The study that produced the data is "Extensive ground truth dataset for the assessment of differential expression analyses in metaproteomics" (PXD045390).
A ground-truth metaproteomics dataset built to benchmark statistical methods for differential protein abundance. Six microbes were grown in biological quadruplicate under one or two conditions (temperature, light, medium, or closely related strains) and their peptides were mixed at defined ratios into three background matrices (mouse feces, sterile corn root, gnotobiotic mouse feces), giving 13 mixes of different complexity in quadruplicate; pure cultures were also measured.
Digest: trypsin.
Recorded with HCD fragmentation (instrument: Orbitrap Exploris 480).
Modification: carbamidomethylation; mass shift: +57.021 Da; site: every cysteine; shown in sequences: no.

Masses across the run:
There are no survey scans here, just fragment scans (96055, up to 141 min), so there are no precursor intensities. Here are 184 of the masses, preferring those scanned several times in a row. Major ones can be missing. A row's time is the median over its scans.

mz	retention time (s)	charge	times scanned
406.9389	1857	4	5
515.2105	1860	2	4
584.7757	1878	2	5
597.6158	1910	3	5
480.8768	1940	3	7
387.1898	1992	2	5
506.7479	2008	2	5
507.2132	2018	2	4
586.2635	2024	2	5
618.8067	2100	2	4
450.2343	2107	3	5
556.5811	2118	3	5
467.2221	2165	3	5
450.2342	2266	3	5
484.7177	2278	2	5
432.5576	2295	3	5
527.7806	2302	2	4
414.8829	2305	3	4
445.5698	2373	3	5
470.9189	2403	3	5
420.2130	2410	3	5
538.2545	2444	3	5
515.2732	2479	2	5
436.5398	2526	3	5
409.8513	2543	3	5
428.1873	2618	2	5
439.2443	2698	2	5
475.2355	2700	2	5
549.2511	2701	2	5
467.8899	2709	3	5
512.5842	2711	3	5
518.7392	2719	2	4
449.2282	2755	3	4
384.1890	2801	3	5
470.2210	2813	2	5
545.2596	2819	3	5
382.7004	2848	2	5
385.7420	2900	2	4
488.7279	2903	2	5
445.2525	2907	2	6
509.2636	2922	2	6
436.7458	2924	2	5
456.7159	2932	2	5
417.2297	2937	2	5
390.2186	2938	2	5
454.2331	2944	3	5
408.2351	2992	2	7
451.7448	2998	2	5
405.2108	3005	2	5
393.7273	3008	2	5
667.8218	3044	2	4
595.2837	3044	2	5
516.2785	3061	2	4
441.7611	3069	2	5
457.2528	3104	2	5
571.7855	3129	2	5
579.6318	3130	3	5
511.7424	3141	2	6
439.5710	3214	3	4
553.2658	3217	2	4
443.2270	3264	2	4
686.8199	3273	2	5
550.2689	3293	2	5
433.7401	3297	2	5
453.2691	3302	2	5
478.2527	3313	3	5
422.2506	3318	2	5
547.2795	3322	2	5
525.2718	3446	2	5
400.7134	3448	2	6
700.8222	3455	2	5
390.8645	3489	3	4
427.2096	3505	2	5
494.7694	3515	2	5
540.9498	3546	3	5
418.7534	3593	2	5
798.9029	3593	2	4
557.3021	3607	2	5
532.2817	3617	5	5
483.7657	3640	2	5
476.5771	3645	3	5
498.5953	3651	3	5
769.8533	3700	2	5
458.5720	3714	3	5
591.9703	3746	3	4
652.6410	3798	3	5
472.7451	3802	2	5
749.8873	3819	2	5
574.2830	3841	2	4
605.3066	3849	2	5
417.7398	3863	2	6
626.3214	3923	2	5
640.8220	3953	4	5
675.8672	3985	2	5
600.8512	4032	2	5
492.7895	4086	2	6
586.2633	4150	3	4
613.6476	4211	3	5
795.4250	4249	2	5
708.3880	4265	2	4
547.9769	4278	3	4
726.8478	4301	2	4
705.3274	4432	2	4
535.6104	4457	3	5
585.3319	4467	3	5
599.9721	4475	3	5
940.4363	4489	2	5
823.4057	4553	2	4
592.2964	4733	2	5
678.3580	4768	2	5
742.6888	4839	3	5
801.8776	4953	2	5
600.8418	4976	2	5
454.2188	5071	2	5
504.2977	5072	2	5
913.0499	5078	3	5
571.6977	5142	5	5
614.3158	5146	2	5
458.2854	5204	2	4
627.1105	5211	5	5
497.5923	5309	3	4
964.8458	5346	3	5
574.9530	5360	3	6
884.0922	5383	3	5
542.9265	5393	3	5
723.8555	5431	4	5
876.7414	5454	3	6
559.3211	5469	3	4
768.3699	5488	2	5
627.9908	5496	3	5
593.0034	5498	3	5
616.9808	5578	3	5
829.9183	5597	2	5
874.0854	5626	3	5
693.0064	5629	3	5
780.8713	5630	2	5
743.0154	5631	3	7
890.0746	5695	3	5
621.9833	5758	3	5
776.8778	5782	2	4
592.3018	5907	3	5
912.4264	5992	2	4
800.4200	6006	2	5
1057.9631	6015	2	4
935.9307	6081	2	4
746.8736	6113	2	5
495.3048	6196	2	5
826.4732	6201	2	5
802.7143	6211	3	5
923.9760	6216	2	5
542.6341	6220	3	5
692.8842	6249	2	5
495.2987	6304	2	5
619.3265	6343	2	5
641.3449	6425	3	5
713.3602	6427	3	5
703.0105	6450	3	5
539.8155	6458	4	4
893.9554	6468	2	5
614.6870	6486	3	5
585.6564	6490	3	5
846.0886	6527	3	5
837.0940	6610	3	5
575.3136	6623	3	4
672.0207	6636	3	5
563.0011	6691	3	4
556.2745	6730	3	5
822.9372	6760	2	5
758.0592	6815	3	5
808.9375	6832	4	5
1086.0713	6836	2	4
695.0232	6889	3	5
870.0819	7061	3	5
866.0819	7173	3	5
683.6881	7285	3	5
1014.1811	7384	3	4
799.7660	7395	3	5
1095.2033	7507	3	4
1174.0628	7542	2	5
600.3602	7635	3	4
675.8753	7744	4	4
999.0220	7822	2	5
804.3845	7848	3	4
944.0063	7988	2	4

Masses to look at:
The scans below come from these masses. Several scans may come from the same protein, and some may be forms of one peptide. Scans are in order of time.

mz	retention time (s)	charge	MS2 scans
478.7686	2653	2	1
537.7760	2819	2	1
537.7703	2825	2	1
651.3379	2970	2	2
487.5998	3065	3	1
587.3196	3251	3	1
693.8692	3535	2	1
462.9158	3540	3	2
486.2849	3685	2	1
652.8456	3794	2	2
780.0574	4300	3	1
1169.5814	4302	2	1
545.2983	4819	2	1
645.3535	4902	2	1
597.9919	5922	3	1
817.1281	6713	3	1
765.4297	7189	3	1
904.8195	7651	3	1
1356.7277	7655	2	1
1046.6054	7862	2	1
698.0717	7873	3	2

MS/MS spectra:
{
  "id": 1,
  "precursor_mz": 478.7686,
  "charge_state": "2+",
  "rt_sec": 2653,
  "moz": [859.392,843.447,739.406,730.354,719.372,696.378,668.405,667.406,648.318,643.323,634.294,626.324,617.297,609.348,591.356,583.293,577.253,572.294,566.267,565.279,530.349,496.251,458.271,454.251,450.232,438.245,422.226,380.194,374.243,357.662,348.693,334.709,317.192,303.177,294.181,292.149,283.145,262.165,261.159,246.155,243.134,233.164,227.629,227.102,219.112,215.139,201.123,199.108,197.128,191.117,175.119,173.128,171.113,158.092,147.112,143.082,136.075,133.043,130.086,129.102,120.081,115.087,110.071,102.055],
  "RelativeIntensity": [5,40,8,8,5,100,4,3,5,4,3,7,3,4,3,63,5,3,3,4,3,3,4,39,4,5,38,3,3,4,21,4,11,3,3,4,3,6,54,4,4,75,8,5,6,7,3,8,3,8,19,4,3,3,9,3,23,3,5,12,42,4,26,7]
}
Candidate peptides:
  IFIEHAAR - 0.80
  LFIEHAAR - 0.15
The sequence fits with Ile and with Leu.
Matched peaks, assuming the first:
imm E: 102.055
imm H: 110.071
int AA-CO: 115.087
imm F: 120.081
int AA: 143.082
y(1)-NH3: 158.092
y(1): 175.119
int IE-CO: 215.139
y(4)++: 227.629
a(2): 233.164
int IE: 243.134
y(2): 246.155
b(2): 261.159
y(5)-H2O++: 283.145
y(5)++: 292.149
y(3): 317.192
y(6)++: 348.693
b(3): 374.243
int IEH: 380.194
y(7)++: 422.226
y(4): 454.251
y(5)-H2O: 565.279
y(5)-NH3: 566.267
y(5): 583.293
y(6): 696.378
y(7): 843.447

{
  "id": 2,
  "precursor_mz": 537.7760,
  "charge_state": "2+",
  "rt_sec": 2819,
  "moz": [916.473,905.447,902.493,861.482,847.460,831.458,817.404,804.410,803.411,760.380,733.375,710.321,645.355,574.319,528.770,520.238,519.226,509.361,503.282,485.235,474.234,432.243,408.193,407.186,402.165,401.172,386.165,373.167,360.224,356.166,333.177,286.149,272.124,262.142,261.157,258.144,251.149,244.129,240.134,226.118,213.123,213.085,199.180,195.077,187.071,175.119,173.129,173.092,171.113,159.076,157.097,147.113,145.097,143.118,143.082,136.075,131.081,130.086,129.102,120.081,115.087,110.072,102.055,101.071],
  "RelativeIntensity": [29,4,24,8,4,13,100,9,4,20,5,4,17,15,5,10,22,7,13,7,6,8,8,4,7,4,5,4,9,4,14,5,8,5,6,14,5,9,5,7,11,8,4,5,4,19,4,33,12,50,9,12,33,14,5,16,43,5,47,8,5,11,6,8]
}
Candidate peptides:
  SAVGDAAAVADK - 0.99
Matched peaks:
int AA-CO: 115.087
y(1)-H2O: 129.102
y(1)-NH3: 130.086
a(2): 131.081
int AA: 143.082
int AV-CO: 143.118
y(1): 147.113
int VG: 157.097
b(2): 159.076
int AV: 171.113
int DA: 187.071
b(3)-H2O: 240.134
y(2)-H2O: 244.129
b(3): 258.144
y(2): 262.142
int VGD: 272.124
y(3): 333.177
y(4): 432.243
y(5): 503.282
p-H2O++: 528.770
y(6): 574.319
y(7): 645.355
y(8): 760.380
y(9): 817.404
y(10): 916.473

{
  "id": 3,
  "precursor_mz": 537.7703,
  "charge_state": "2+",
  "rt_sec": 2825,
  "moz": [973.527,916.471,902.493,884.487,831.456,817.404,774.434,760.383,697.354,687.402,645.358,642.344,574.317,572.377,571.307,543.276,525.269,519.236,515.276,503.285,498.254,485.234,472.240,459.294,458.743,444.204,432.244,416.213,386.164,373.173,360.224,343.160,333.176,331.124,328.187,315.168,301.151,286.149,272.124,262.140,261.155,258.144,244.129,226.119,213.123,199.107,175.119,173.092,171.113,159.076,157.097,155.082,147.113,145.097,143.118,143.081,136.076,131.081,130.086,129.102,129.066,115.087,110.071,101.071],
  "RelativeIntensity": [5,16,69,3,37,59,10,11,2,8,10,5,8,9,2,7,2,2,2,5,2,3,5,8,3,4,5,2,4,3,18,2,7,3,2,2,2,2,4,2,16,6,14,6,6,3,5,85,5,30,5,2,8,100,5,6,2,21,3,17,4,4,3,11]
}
The same precursor as scan 2 and at about the same time. The peaks in common include scan 2's y(3), y(4), y(5), y(6), y(7), y(8), y(9) and y(10).
Candidate peptides:
  SAVGDAAAVADK - 0.90
Matched peaks:
y(1)-H2O: 129.102
y(1)-NH3: 130.086
a(2): 131.081
y(1): 147.113
b(2): 159.076
y(2)-H2O: 244.129
b(3): 258.144
y(2): 262.140
int VGD: 272.124
b(4): 315.168
y(3): 333.176
int AVGD: 343.160
y(4): 432.244
y(10)++: 458.743
y(5): 503.285
y(6): 574.317
y(7): 645.358
y(8): 760.383
y(9): 817.404
y(10): 916.471
Apparently also in the isolation window: TAAGSDLVVNK (2+, m/z 537.79): b(2) 173.092, y(2) 261.155, b(4) 301.151, y(3) 360.224, y(4) 459.294, y(5) 572.377, y(6) 687.402, y(7) 774.434, y(8) 831.456, y(9) 902.493, y(10) 973.527

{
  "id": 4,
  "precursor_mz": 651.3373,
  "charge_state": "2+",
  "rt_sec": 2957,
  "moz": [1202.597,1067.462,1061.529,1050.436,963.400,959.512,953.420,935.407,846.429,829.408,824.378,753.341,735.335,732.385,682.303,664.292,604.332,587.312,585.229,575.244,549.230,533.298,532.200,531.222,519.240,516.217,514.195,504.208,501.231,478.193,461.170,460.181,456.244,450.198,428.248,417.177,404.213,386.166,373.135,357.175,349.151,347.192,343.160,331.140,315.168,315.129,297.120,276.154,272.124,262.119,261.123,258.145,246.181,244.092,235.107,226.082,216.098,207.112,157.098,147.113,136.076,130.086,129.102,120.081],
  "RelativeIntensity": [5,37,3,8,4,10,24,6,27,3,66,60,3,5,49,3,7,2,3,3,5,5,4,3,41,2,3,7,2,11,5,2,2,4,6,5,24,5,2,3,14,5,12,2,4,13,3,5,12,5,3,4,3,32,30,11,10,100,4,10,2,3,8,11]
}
Candidate peptides:
  VGDAINQAGTEVK - 0.99
Matched peaks:
a(2): 129.102
y(1)-NH3: 130.086
y(1): 147.113
b(2): 157.098
y(2): 246.181
b(3): 272.124
a(4): 315.168
b(4): 343.160
a(5): 428.248
b(5): 456.244
y(5): 533.298
y(6): 604.332
y(7): 732.385
y(8)-NH3: 829.408
y(8): 846.429
y(9): 959.512
y(12): 1202.597

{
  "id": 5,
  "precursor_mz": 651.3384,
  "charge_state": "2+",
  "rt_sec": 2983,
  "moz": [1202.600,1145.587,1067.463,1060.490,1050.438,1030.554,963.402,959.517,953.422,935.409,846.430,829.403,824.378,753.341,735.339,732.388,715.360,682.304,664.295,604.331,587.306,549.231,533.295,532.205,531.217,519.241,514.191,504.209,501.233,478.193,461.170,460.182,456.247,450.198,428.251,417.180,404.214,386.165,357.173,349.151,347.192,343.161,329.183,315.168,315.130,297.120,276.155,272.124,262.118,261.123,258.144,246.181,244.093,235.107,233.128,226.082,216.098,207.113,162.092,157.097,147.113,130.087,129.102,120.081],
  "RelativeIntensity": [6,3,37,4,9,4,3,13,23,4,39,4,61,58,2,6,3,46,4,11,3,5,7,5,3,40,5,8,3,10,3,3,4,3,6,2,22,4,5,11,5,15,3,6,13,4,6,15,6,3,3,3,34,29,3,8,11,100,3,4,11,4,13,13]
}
The same precursor as scan 4 and at about the same time. Recurring here: that scan's y(1), y(2), y(5), y(6), y(7), y(8), y(9) and y(12).
Candidate peptides:
  VGDAINQAGTEVK - 0.99
Matched peaks:
a(2): 129.102
y(1)-NH3: 130.087
y(1): 147.113
b(2): 157.097
int GDA: 244.093
y(2): 246.181
b(3): 272.124
a(4): 315.168
b(4): 343.161
a(5): 428.251
b(5): 456.247
y(5): 533.295
y(6)-NH3: 587.306
y(6): 604.331
y(7)-NH3: 715.360
y(7): 732.388
y(8)-NH3: 829.403
y(8): 846.430
y(9): 959.517
y(10): 1030.554
y(11): 1145.587
y(12): 1202.600

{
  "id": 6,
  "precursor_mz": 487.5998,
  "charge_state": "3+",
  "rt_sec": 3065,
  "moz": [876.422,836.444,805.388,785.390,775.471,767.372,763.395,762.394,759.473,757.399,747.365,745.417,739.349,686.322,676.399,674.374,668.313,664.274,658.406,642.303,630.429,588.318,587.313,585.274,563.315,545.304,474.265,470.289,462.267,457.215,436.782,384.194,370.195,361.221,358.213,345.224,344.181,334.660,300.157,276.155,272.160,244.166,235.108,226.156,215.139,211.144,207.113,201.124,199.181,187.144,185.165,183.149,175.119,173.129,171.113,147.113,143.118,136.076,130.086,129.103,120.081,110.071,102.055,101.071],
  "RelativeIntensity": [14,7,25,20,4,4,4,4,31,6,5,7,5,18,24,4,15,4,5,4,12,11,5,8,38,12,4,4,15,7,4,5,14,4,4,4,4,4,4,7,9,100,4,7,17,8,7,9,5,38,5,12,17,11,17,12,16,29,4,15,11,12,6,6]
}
Candidate peptides:
  RADNAGTVLTTVSR - 0.99
Matched peaks:
y(1): 175.119
b(7)-H2O++: 334.660
y(3): 361.221
b(8)-H2O++: 384.194
b(4): 457.215
y(4): 462.267
y(5)-H2O: 545.304
y(5): 563.315
b(6): 585.274
b(7)-H2O: 668.313
y(6): 676.399
b(7): 686.322
a(8): 757.399
y(7): 775.471
b(8): 785.390

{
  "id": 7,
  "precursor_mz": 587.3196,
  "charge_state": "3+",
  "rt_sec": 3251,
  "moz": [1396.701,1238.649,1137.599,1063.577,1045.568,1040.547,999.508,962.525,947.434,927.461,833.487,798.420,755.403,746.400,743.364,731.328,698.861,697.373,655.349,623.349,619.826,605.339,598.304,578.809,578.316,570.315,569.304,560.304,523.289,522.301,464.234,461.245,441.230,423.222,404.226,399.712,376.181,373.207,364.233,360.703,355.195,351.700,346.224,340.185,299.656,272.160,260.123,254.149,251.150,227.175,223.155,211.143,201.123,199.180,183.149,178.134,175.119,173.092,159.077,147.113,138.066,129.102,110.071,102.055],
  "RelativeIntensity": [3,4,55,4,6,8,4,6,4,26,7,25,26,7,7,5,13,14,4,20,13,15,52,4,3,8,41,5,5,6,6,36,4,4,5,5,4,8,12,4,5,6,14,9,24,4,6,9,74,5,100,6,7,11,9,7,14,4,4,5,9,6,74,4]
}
Candidate peptides:
  HIISATPIETVHGGATR - 0.99
Matched peaks:
imm E: 102.055
imm H: 110.071
int SA: 159.077
int AT: 173.092
y(1): 175.119
int PI-CO: 183.149
int II-CO: 199.180
int IS: 201.123
int PI: 211.143
a(2): 223.155
int II: 227.175
b(2): 251.150
int ISA-H2O: 254.149
int SAT: 260.123
int ISA: 272.160
y(6)++: 299.656
y(7)-H2O++: 340.185
b(3)-H2O: 346.224
b(7)-H2O++: 351.700
b(7)++: 360.703
b(3): 364.233
int ISAT: 373.207
y(8)++: 399.712
y(4): 404.226
int TPIE: 441.230
y(5): 461.245
y(9)++: 464.234
b(5): 522.301
b(10)-H2O++: 523.289
y(11)++: 569.304
y(6): 598.304
b(6)-H2O: 605.339
y(12)++: 619.826
b(6): 623.349
y(13)++: 655.349
y(7): 697.373
y(14)++: 698.861
y(15)-H2O++: 746.400
y(15)++: 755.403
y(8): 798.420
b(8): 833.487
y(9): 927.461
b(9): 962.525
y(10): 1040.547
b(10)-H2O: 1045.568
b(10): 1063.577
y(11): 1137.599
y(12): 1238.649

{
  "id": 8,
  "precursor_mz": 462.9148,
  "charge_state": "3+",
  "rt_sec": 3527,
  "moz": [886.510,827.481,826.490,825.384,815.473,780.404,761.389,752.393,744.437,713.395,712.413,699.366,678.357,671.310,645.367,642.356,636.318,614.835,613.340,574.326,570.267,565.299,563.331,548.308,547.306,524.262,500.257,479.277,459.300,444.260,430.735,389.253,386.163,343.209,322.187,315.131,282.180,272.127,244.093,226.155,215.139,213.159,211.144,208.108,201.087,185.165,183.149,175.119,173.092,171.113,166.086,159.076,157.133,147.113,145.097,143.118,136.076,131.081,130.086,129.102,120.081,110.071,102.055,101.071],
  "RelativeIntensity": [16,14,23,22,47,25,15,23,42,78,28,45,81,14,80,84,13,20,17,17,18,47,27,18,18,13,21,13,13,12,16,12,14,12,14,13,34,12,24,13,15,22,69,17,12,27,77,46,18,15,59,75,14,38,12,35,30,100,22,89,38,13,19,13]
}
Relative to scan 2, this peptide measures about 312.19 Da heavier. The peaks in common include that scan's b(2). Shifted by that mass: scan 2's y(1) to 459.300 (y(4) here), y(2) to 574.326 (y(5) here), y(3) to 645.367 (y(6) here), y(4) to 744.437 (y(7) here), y(5) to 815.473 (y(8) here).
Candidate peptides:
  SAVGDAAAVADKVGR - 0.99
Matched peaks:
a(2): 131.081
b(2): 159.076
y(1): 175.119
int GDA: 244.093
int GDAA: 315.131
y(4): 459.300
y(10)++: 479.277
y(12)++: 565.299
y(5): 574.326
y(13)++: 614.835
y(6): 645.367
y(7): 744.437
y(8): 815.473
y(9): 886.510

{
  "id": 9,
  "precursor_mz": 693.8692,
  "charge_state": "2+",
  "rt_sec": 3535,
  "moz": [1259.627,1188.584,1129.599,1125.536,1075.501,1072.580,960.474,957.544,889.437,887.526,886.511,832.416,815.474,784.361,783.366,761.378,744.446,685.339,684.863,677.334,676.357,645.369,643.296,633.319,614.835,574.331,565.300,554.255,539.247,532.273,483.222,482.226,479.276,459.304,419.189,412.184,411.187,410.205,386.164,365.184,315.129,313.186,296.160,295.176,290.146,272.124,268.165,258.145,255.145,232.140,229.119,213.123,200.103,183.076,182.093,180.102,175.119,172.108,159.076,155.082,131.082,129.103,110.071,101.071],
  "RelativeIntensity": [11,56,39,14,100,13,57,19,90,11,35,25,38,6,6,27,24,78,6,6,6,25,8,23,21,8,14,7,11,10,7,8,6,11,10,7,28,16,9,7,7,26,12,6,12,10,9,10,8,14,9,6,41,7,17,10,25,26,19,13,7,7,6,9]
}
Same neutral mass as scan 8, in a different charge state and at about the same time. Recurring here: that scan's y(4), y(5), y(6), y(8), y(9), y(10)++, y(12)++ and y(13)++.
Candidate peptides:
  SAVGDAAAVADKVGR - 0.99
Matched peaks:
a(2): 131.082
b(2): 159.076
y(1): 175.119
y(2): 232.140
b(3): 258.145
int VGD: 272.124
int GDAA: 315.129
b(5)-H2O: 412.184
y(4): 459.304
y(10)++: 479.276
b(6)-H2O: 483.222
b(7)-H2O: 554.255
y(12)++: 565.300
y(5): 574.331
y(13)++: 614.835
b(8): 643.296
y(6): 645.369
p-H2O++: 684.863
y(8): 815.474
y(9): 886.511
y(10): 957.544
y(11): 1072.580
y(12): 1129.599
Apparently also in the isolation window: QAIDAGAQTLEDR (2+, m/z 694.34): b(2) 200.103, y(2) 290.146, b(3) 313.186, y(3) 419.189, y(4) 532.273, y(5) 633.319, y(6) 761.378, y(7) 832.416, y(8) 889.437, y(9) 960.474, y(10) 1075.501, y(11) 1188.584, y(12) 1259.627

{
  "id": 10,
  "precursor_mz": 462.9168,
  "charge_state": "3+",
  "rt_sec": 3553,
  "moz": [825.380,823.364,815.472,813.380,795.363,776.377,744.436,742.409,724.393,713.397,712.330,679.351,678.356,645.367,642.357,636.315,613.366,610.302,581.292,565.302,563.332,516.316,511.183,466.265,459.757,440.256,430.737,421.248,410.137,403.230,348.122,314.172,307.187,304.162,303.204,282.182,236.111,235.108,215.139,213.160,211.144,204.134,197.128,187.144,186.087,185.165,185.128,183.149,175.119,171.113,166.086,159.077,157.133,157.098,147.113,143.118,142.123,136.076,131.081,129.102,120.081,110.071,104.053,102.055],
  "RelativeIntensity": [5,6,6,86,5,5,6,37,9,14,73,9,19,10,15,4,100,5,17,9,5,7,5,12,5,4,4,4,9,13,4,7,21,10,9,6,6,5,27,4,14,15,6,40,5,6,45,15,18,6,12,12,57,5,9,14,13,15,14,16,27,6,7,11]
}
The same neutral mass as scan 9, at another charge and at about the same time. Shared peaks include that scan's b(2), y(1), y(6), y(8) and y(12)++.
Candidate peptides:
  SAVGDAAAVADKVGR - 0.90
Matched peaks:
a(2): 131.081
b(2): 159.077
y(1): 175.119
y(12)++: 565.302
y(6): 645.367
y(7): 744.436
y(8): 815.472
Apparently also in the isolation window: ITMDYVGK (2+, m/z 463.74): y(1) 147.113, y(2) 204.134, b(2) 215.139, y(3) 303.204, y(4) 466.265, y(5) 581.292, y(6) 712.330, y(7) 813.380

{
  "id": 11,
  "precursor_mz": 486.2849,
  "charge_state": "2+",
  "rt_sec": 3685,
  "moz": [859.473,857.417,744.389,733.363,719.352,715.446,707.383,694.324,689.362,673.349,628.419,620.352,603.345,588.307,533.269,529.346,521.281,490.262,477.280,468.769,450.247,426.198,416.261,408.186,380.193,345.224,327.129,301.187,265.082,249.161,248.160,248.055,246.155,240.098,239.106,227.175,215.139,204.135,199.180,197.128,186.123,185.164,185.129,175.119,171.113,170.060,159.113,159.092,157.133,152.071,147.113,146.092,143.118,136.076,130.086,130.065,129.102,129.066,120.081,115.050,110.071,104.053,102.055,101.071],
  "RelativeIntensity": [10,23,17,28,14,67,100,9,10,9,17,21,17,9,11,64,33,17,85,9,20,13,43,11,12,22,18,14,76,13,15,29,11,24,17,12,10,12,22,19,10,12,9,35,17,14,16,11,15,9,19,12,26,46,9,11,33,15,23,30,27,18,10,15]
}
Candidate peptides:
  QQSVLAGLR - 0.98
Matched peaks:
a(1): 101.071
y(1): 175.119
b(2)-NH3: 240.098
b(3)-NH3: 327.129
y(3): 345.224
y(4): 416.261
b(4)-NH3: 426.198
p-H2O++: 477.280
y(5): 529.346
y(6): 628.419
y(7): 715.446

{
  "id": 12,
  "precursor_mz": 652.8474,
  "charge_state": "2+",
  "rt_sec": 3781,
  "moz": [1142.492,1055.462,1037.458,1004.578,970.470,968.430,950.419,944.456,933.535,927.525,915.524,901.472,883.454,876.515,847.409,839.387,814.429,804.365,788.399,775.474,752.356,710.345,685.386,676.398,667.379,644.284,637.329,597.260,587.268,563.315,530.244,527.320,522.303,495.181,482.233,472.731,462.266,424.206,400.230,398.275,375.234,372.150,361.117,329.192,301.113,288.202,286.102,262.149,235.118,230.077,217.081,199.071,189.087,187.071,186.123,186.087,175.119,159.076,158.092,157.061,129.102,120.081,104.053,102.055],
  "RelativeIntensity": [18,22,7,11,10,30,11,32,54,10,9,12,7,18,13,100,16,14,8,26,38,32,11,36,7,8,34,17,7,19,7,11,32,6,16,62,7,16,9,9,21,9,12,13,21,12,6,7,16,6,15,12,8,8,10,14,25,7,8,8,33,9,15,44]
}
Compared with scan 6, the neutral mass is about 156.10 Da lighter. Recurring here: scan 6's y(1), y(4), y(5), y(6) and y(7). Moved by the same mass: that scan's b(4) to 301.113 (b(3) here).
Candidate peptides:
  ADNAGTVLTTVSR - 0.99
Matched peaks:
y(1)-NH3: 158.092
a(2): 159.076
y(1): 175.119
b(2): 187.071
y(2): 262.149
b(3): 301.113
b(4): 372.150
y(4): 462.266
y(5): 563.315
y(6): 676.398
y(7): 775.474
y(8): 876.515
y(9)-H2O: 915.524
y(9): 933.535
b(10): 944.456
y(10): 1004.578
Apparently also in the isolation window: LGKVEGTESSESDDFSLR (3+, m/z 652.64): y(2) 288.202, y(3) 375.234, b(4) 398.275, y(4) 522.303, b(5) 527.320, y(5) 637.329, b(7) 685.386, y(6) 752.356, b(8) 814.429, y(7) 839.387, y(8) 968.430, y(9) 1055.462, y(10) 1142.492

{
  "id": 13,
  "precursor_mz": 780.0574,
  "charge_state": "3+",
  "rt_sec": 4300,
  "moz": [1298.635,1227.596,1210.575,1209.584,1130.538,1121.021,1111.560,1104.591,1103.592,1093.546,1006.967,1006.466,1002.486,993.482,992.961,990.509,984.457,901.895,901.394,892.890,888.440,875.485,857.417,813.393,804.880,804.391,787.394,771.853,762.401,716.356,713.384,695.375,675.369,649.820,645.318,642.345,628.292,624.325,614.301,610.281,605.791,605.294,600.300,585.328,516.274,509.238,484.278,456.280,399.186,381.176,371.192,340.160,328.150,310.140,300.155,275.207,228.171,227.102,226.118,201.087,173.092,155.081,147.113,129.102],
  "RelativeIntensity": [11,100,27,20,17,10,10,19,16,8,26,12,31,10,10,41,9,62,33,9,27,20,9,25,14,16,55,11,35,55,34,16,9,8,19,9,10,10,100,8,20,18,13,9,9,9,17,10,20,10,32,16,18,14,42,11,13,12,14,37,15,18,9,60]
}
Candidate peptides:
  AEVALTGAPETAPGANTAAENTGPK - 0.99
Matched peaks:
y(1)-H2O: 129.102
y(1): 147.113
int PG: 155.081
a(2): 173.092
b(2): 201.087
int GAP: 226.118
int PE: 227.102
b(3): 300.155
int PET-H2O: 310.140
int PET: 328.150
int PGAN: 340.160
b(4): 371.192
int APET: 399.186
a(5): 456.280
b(5): 484.278
y(5): 516.274
b(6): 585.328
y(13)-H2O++: 605.294
y(13)-NH3++: 605.791
y(13)++: 614.301
y(6)-NH3: 628.292
b(7): 642.345
y(6): 645.318
y(14)++: 649.820
b(8)-H2O: 695.375
b(8): 713.384
y(7): 716.356
y(8): 787.394
y(17)-H2O++: 804.391
y(17)-NH3++: 804.880
y(17)++: 813.393
y(9): 888.440
y(10): 1002.486
b(12)-H2O: 1093.546
b(12): 1111.560
y(12): 1130.538
y(13)-H2O: 1209.584
y(13)-NH3: 1210.575
y(13): 1227.596
y(14): 1298.635

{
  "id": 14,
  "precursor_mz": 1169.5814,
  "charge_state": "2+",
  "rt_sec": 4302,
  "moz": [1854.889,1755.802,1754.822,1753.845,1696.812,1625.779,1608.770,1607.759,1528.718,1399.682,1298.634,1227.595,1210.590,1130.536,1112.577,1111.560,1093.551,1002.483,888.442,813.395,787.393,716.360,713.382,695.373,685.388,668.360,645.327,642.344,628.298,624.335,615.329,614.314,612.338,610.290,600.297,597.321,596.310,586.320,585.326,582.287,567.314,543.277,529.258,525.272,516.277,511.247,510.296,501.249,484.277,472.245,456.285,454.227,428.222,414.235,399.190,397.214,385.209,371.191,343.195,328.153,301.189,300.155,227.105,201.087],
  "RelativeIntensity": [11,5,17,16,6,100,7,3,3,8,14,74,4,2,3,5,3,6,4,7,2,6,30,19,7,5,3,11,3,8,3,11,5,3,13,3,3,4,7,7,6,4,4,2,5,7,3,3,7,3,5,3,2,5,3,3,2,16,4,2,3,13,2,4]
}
The same neutral mass as scan 13, in a different charge state and at about the same time. Recurring here: scan 13's y(7), y(8), y(9), y(10), y(12), y(13), y(14) and y(17)++.
Candidate peptides:
  AEVALTGAPETAPGANTAAENTGPK - 0.99
Matched peaks:
b(2): 201.087
int PE: 227.105
b(3): 300.155
y(3): 301.189
int PET: 328.153
a(4): 343.195
b(4): 371.191
y(4)-NH3: 385.209
int APET: 399.190
a(5): 456.285
b(5): 484.277
y(5): 516.277
b(6)-H2O: 567.314
b(6): 585.326
b(7)-H2O: 624.335
y(6)-NH3: 628.298
b(7): 642.344
y(6): 645.327
a(8): 685.388
b(8)-H2O: 695.373
b(8): 713.382
y(7): 716.360
y(8): 787.393
y(17)++: 813.395
y(9): 888.442
y(10): 1002.483
b(12)-H2O: 1093.551
b(12): 1111.560
y(12): 1130.536
y(13): 1227.595
y(14): 1298.634
y(15): 1399.682
y(16): 1528.718
y(17)-H2O: 1607.759
y(17)-NH3: 1608.770
y(17): 1625.779
y(18): 1696.812
y(19): 1753.845
y(20): 1854.889

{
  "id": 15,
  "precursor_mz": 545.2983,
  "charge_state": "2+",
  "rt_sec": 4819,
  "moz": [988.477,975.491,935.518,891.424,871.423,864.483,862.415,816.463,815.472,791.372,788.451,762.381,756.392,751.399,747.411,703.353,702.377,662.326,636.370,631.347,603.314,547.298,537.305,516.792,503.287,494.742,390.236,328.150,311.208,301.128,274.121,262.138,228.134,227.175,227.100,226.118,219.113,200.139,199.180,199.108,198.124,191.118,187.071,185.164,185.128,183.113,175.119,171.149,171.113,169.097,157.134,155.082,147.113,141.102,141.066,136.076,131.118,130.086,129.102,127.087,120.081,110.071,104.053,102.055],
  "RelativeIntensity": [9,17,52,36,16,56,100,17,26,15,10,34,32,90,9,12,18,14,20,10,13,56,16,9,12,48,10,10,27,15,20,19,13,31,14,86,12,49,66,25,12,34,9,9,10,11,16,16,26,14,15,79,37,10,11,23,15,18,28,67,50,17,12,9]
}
Candidate peptides:
  GPAIDVFTAAK - 0.99
Matched peaks:
imm F: 120.081
a(2): 127.087
y(1)-H2O: 129.102
y(1)-NH3: 130.086
y(1): 147.113
b(2): 155.082
a(3): 198.124
y(2)-H2O: 200.139
b(3): 226.118
y(4): 390.236
y(10)++: 516.792
y(5): 537.305
y(6): 636.370
y(7): 751.399
y(8): 864.483
y(9): 935.518
Apparently also in the isolation window: LLAEDPFQR (2+, m/z 544.79): y(1) 175.119, b(2) 227.175, y(4) 547.298, y(5) 662.326, y(6) 791.372, y(8) 975.491

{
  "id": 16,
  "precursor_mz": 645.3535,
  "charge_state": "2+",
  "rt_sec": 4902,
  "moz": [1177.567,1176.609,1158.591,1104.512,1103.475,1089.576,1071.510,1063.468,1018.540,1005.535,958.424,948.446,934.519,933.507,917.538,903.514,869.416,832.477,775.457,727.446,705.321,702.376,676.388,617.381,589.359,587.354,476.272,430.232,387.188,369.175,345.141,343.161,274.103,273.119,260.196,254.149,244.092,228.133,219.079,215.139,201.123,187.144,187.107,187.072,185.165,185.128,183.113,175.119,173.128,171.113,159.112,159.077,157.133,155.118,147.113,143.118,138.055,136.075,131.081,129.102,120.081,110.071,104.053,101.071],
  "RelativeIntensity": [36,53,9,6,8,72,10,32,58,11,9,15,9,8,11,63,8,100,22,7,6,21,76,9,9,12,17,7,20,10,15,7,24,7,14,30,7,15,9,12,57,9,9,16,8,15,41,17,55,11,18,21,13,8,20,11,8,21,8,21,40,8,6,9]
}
Candidate peptides:
  LSADAGVSLSELK - 0.99
Matched peaks:
y(1)-H2O: 129.102
int SA-CO: 131.081
y(1): 147.113
int SA: 159.077
int VS-CO: 159.112
a(2): 173.128
b(2)-H2O: 183.113
int AD: 187.072
int VS: 187.107
b(2): 201.123
int DAG: 244.092
b(3)-H2O: 254.149
y(2): 260.196
int SAD: 274.103
int SADA: 345.141
b(4)-H2O: 369.175
b(4): 387.188
y(4): 476.272
y(5): 589.359
y(6): 676.388
y(7): 775.457
y(8): 832.477
y(9): 903.514
y(10): 1018.540
y(11): 1089.576
y(12)-H2O: 1158.591
y(12): 1176.609
Apparently also in the isolation window: INDDMDLDIAR (2+, m/z 645.80): y(1) 175.119, b(2) 228.133, b(3) 343.161, y(5) 587.354, y(6) 702.376, y(8) 948.446, y(9) 1063.468

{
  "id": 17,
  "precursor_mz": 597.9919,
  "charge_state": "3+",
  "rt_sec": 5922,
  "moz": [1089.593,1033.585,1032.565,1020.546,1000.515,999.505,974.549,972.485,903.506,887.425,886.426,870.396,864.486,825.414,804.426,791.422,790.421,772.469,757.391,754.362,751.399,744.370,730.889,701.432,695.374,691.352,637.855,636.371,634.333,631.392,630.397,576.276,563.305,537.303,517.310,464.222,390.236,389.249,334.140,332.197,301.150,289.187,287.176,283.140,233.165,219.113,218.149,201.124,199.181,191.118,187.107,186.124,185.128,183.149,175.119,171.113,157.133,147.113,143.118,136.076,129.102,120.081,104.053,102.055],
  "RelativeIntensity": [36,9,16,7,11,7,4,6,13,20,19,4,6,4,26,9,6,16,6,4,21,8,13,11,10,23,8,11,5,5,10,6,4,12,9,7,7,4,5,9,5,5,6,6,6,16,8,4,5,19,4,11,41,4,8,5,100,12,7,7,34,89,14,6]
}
Relative to scan 15, this peptide measures about 702.37 Da heavier. Shared peaks include that scan's y(1), y(4), y(5), y(6), y(7) and y(8).
Candidate peptides:
  ALFADGKGPAIDVFTAAK - 0.99
Matched peaks:
imm F: 120.081
y(1)-H2O: 129.102
y(1): 147.113
a(2): 157.133
b(2): 185.128
int GK: 186.124
y(4)-NH3++: 187.107
int FA-CO: 191.118
y(2)-NH3: 201.124
y(2): 218.149
int FA: 219.113
y(3): 289.187
int DGK: 301.150
b(3): 332.197
int FAD: 334.140
y(4): 390.236
y(5): 537.303
y(6): 636.371
y(13)++: 637.855
y(14)++: 695.374
y(15)++: 730.889
y(7): 751.399
y(16)++: 804.426
y(8): 864.486
y(10): 1032.565
y(11): 1089.593
Apparently also in the isolation window: TSINTNNAAMAALQTLR (3+, m/z 597.31): y(1) 175.119, y(3) 389.249, y(4) 517.310, y(5) 630.397, y(6) 701.432, y(7) 772.469, b(9) 887.425, y(8) 903.506, y(9) 974.549

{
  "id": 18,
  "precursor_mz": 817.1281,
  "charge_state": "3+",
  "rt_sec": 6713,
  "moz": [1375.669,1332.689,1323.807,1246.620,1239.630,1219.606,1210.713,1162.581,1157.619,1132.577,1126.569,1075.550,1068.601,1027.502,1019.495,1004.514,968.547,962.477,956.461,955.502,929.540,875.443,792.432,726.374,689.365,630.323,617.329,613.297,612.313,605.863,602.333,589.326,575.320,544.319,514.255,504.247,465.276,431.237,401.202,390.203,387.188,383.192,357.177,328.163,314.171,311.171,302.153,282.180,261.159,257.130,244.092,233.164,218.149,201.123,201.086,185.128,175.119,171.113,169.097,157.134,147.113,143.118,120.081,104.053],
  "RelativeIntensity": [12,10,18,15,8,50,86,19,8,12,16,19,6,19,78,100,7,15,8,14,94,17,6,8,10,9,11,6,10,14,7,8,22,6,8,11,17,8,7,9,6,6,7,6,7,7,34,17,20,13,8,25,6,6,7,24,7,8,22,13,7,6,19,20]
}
Candidate peptides:
  IAESLDAGAQAVLPAIPVTDTLKR - 0.90
Matched peaks:
a(2): 157.134
y(1): 175.119
b(2): 185.128
int DAG: 244.092
int LPA: 282.180
b(3): 314.171
int AGAQ: 328.163
int LDAG: 357.177
b(4)-H2O: 383.192
int SLDA: 387.188
b(4): 401.202
y(8)++: 465.276
y(11)++: 605.863
y(8): 929.540
b(10): 956.461
y(19)++: 968.547
b(11): 1027.502
y(21)++: 1068.601
b(12): 1126.569
y(11): 1210.713
y(12): 1323.807

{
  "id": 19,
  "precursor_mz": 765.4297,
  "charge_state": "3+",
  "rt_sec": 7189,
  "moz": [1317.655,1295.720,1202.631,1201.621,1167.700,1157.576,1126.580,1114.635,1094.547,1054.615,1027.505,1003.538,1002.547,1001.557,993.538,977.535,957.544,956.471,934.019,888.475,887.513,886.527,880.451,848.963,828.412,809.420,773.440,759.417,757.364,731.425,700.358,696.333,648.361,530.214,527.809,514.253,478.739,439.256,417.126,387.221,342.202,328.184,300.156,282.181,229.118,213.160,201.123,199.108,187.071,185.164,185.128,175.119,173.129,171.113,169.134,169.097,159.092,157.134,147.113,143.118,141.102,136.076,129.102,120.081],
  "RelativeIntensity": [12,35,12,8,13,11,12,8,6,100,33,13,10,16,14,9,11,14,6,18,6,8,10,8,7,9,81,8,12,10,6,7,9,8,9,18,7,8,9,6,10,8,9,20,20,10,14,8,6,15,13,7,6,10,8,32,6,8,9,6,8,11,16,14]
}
Candidate peptides:
  IAESLDAGAQAVLPAIPVTDTLK with an M+1 precursor - 0.99
Matched peaks:
y(1)-H2O: 129.102
y(1): 147.113
a(2): 157.134
b(2): 185.128
int LPA: 282.181
int LDA: 300.156
y(7)++: 387.221
int PVTDT: 514.253
y(10)++: 527.809
b(7): 700.358
b(8): 757.364
p-NH3+++: 759.417
y(7): 773.440
b(9): 828.412
y(8): 886.527
b(10): 956.471
b(11): 1027.505
y(10): 1054.615
b(12): 1126.580
y(11): 1167.700

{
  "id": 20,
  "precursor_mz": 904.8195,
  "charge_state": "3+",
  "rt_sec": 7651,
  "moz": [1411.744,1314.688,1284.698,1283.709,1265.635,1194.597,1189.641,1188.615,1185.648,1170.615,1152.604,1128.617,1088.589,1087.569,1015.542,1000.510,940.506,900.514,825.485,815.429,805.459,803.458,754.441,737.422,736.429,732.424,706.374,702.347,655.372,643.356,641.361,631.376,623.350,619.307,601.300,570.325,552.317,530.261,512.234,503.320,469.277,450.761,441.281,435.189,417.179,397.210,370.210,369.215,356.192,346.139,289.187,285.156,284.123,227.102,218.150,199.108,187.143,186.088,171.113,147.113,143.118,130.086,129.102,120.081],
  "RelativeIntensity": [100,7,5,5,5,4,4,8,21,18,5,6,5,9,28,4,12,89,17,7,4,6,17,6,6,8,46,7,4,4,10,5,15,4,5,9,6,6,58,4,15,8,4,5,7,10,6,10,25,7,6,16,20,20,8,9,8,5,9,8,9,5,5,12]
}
Candidate peptides:
  AVNALTALADFTIPEGLDPATQTLAAK - 0.99
Matched peaks:
imm F: 120.081
y(1)-H2O: 129.102
y(1)-NH3: 130.086
a(2): 143.118
y(1): 147.113
b(2): 171.113
int NA: 186.088
int PE-CO: 199.108
y(2): 218.150
int PE: 227.102
int PEG: 284.123
b(3): 285.156
y(3): 289.187
b(4): 356.192
int IPEG: 397.210
int ADFT: 435.189
a(5): 441.281
y(9)++: 450.761
b(5): 469.277
y(5): 503.320
int PEGLD: 512.234
b(6)-H2O: 552.317
b(6): 570.325
b(7)-H2O: 623.350
y(6): 631.376
b(7): 641.361
y(14)++: 706.374
y(7): 732.424
b(8)-H2O: 736.429
b(8)-NH3: 737.422
b(8): 754.441
y(8): 803.458
b(9): 825.485
y(9): 900.514
b(10): 940.506
y(10): 1015.542
b(11): 1087.569
y(11): 1128.617
b(12)-H2O: 1170.615
y(12): 1185.648
b(12): 1188.615
b(13)-H2O: 1283.709
y(13): 1314.688
y(14): 1411.744

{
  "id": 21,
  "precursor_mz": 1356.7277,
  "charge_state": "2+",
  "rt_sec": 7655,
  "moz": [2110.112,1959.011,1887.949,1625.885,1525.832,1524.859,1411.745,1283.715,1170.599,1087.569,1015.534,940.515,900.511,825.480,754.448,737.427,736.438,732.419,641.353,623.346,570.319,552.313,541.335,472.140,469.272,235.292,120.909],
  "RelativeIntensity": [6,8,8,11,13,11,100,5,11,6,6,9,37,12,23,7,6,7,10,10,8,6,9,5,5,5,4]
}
The same neutral mass as scan 20, in a different charge state and at about the same time. The peaks in common include scan 20's b(8), b(9), b(10), b(11), y(7), y(9), y(10) and y(14).
Candidate peptides:
  AVNALTALADFTIPEGLDPATQTLAAK - 0.90
Matched peaks:
b(5): 469.272
b(6)-H2O: 552.313
b(6): 570.319
b(7)-H2O: 623.346
b(7): 641.353
y(7): 732.419
b(8)-H2O: 736.438
b(8)-NH3: 737.427
b(8): 754.448
b(9): 825.480
y(9): 900.511
b(10): 940.515
y(10): 1015.534
b(11): 1087.569
b(12)-H2O: 1170.599
b(13)-H2O: 1283.715
y(14): 1411.745
y(16): 1625.885
y(18): 1887.949
y(19): 1959.011

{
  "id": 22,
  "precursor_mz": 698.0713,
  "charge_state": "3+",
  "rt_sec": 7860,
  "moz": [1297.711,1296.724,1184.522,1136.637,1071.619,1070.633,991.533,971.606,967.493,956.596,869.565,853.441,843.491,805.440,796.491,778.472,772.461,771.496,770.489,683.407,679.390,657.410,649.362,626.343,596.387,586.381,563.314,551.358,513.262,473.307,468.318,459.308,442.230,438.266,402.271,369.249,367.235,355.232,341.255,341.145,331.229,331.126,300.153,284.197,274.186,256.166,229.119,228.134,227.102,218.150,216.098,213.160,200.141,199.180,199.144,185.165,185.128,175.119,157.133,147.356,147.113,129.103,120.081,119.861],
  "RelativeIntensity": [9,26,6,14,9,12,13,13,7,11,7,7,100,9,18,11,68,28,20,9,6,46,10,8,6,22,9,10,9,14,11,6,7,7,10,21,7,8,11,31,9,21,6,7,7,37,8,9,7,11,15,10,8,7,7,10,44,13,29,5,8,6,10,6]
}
Candidate peptides:
  ALAIVQSLPENIADALAAIAK - 0.99
Matched peaks:
y(1)-H2O: 129.103
y(1): 147.113
a(2): 157.133
b(2): 185.128
int IV-CO: 185.165
y(2)-H2O: 200.141
int IV: 213.160
int QS: 216.098
y(2): 218.150
int PE: 227.102
int VQ: 228.134
b(3): 256.166
int AIV: 284.197
int IAD: 300.153
y(3): 331.229
int PEN: 341.145
a(4): 341.255
b(4): 369.249
y(4): 402.271
b(5): 468.318
y(5): 473.307
b(7): 683.407
y(8): 772.461
b(8)-H2O: 778.472
b(8): 796.491
y(9): 843.491
y(11): 1070.633
b(11): 1136.637
y(13): 1296.724

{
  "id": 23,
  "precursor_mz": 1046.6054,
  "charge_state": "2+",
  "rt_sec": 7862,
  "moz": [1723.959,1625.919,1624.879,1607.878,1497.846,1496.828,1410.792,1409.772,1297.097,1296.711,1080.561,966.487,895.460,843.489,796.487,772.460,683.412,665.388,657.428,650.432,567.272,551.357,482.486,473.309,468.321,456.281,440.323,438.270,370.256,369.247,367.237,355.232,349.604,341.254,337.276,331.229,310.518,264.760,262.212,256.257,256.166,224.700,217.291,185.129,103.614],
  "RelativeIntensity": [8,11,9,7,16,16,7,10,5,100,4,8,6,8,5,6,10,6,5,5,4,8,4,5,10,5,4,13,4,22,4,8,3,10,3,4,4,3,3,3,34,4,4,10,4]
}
Same neutral mass as scan 22, in a different charge state and at about the same time. The peaks in common include that scan's b(5), b(7), b(8), y(3), y(5), y(8), y(9) and y(13).
Candidate peptides:
  ALAIVQSLPENIADALAAIAK - 0.99
Matched peaks:
b(2): 185.129
b(3): 256.166
y(3): 331.229
a(4): 341.254
b(4): 369.247
a(5): 440.323
y(5)-NH3: 456.281
b(5): 468.321
y(5): 473.309
y(7): 657.428
b(7)-H2O: 665.388
b(7): 683.412
y(8): 772.460
b(8): 796.487
y(9): 843.489
y(13): 1296.711
y(14): 1409.772
y(15): 1496.828
y(16)-NH3: 1607.878
y(16): 1624.879
y(17): 1723.959

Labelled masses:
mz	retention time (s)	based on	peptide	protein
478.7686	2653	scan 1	IFIEHAAR (I or L uncertain)	ispDF
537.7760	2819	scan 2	SAVGDAAAVADK	LysM domain-containing protein (Q1MJ30)
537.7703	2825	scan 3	SAVGDAAAVADK	LysM domain-containing protein (Q1MJ30)
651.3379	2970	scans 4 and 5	VGDAINQAGTEVK	LysM domain-containing protein (Q1MJ30)
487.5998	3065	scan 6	RADNAGTVLTTVSR	ispDF
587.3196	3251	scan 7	HIISATPIETVHGGATR	ispDF
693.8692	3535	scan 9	SAVGDAAAVADKVGR	LysM domain-containing protein (Q1MJ30)
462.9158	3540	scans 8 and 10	SAVGDAAAVADKVGR	LysM domain-containing protein (Q1MJ30)
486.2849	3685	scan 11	QQSVLAGLR	ispDF
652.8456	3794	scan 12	ADNAGTVLTTVSR	ispDF
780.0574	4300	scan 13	AEVALTGAPETAPGANTAAENTGPK	LysM domain-containing protein (Q1MJ30)
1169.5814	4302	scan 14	AEVALTGAPETAPGANTAAENTGPK	LysM domain-containing protein (Q1MJ30)
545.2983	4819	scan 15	GPAIDVFTAAK	LysM domain-containing protein (Q1MJ30)
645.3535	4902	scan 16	LSADAGVSLSELK	LysM domain-containing protein (Q1MJ30)
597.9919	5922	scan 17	ALFADGKGPAIDVFTAAK	LysM domain-containing protein (Q1MJ30)
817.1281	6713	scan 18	IAESLDAGAQAVLPAIPVTDTLKR	ispDF
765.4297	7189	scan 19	IAESLDAGAQAVLPAIPVTDTLK with an M+1 precursor	ispDF
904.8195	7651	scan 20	AVNALTALADFTIPEGLDPATQTLAAK	LysM domain-containing protein (Q1MJ30)
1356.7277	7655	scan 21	AVNALTALADFTIPEGLDPATQTLAAK	LysM domain-containing protein (Q1MJ30)
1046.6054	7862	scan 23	ALAIVQSLPENIADALAAIAK	LysM domain-containing protein (Q1MJ30)
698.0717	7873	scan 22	ALAIVQSLPENIADALAAIAK	LysM domain-containing protein (Q1MJ30)

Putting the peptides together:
- Scans 1, 6, 7, 11, 12, 18 and 19: 7 peptides of Bifunctional enzyme IspD/IspF (ispDF, Q1MH21, Rhizobium johnstonii). These scans cover residues 78-103, 131-167 and 320-327 of its 405 residues.
- Scans 2, 3, 4, 5, 8, 9, 10, 13, 14, 15, 16, 17, 20, 21, 22 and 23: 9 peptides of LysM domain-containing protein (RL1535, Q1MJ30, Rhizobium johnstonii). These scans cover residues 36-48, 60-105, 108-134 and 142-187 of its 676 residues.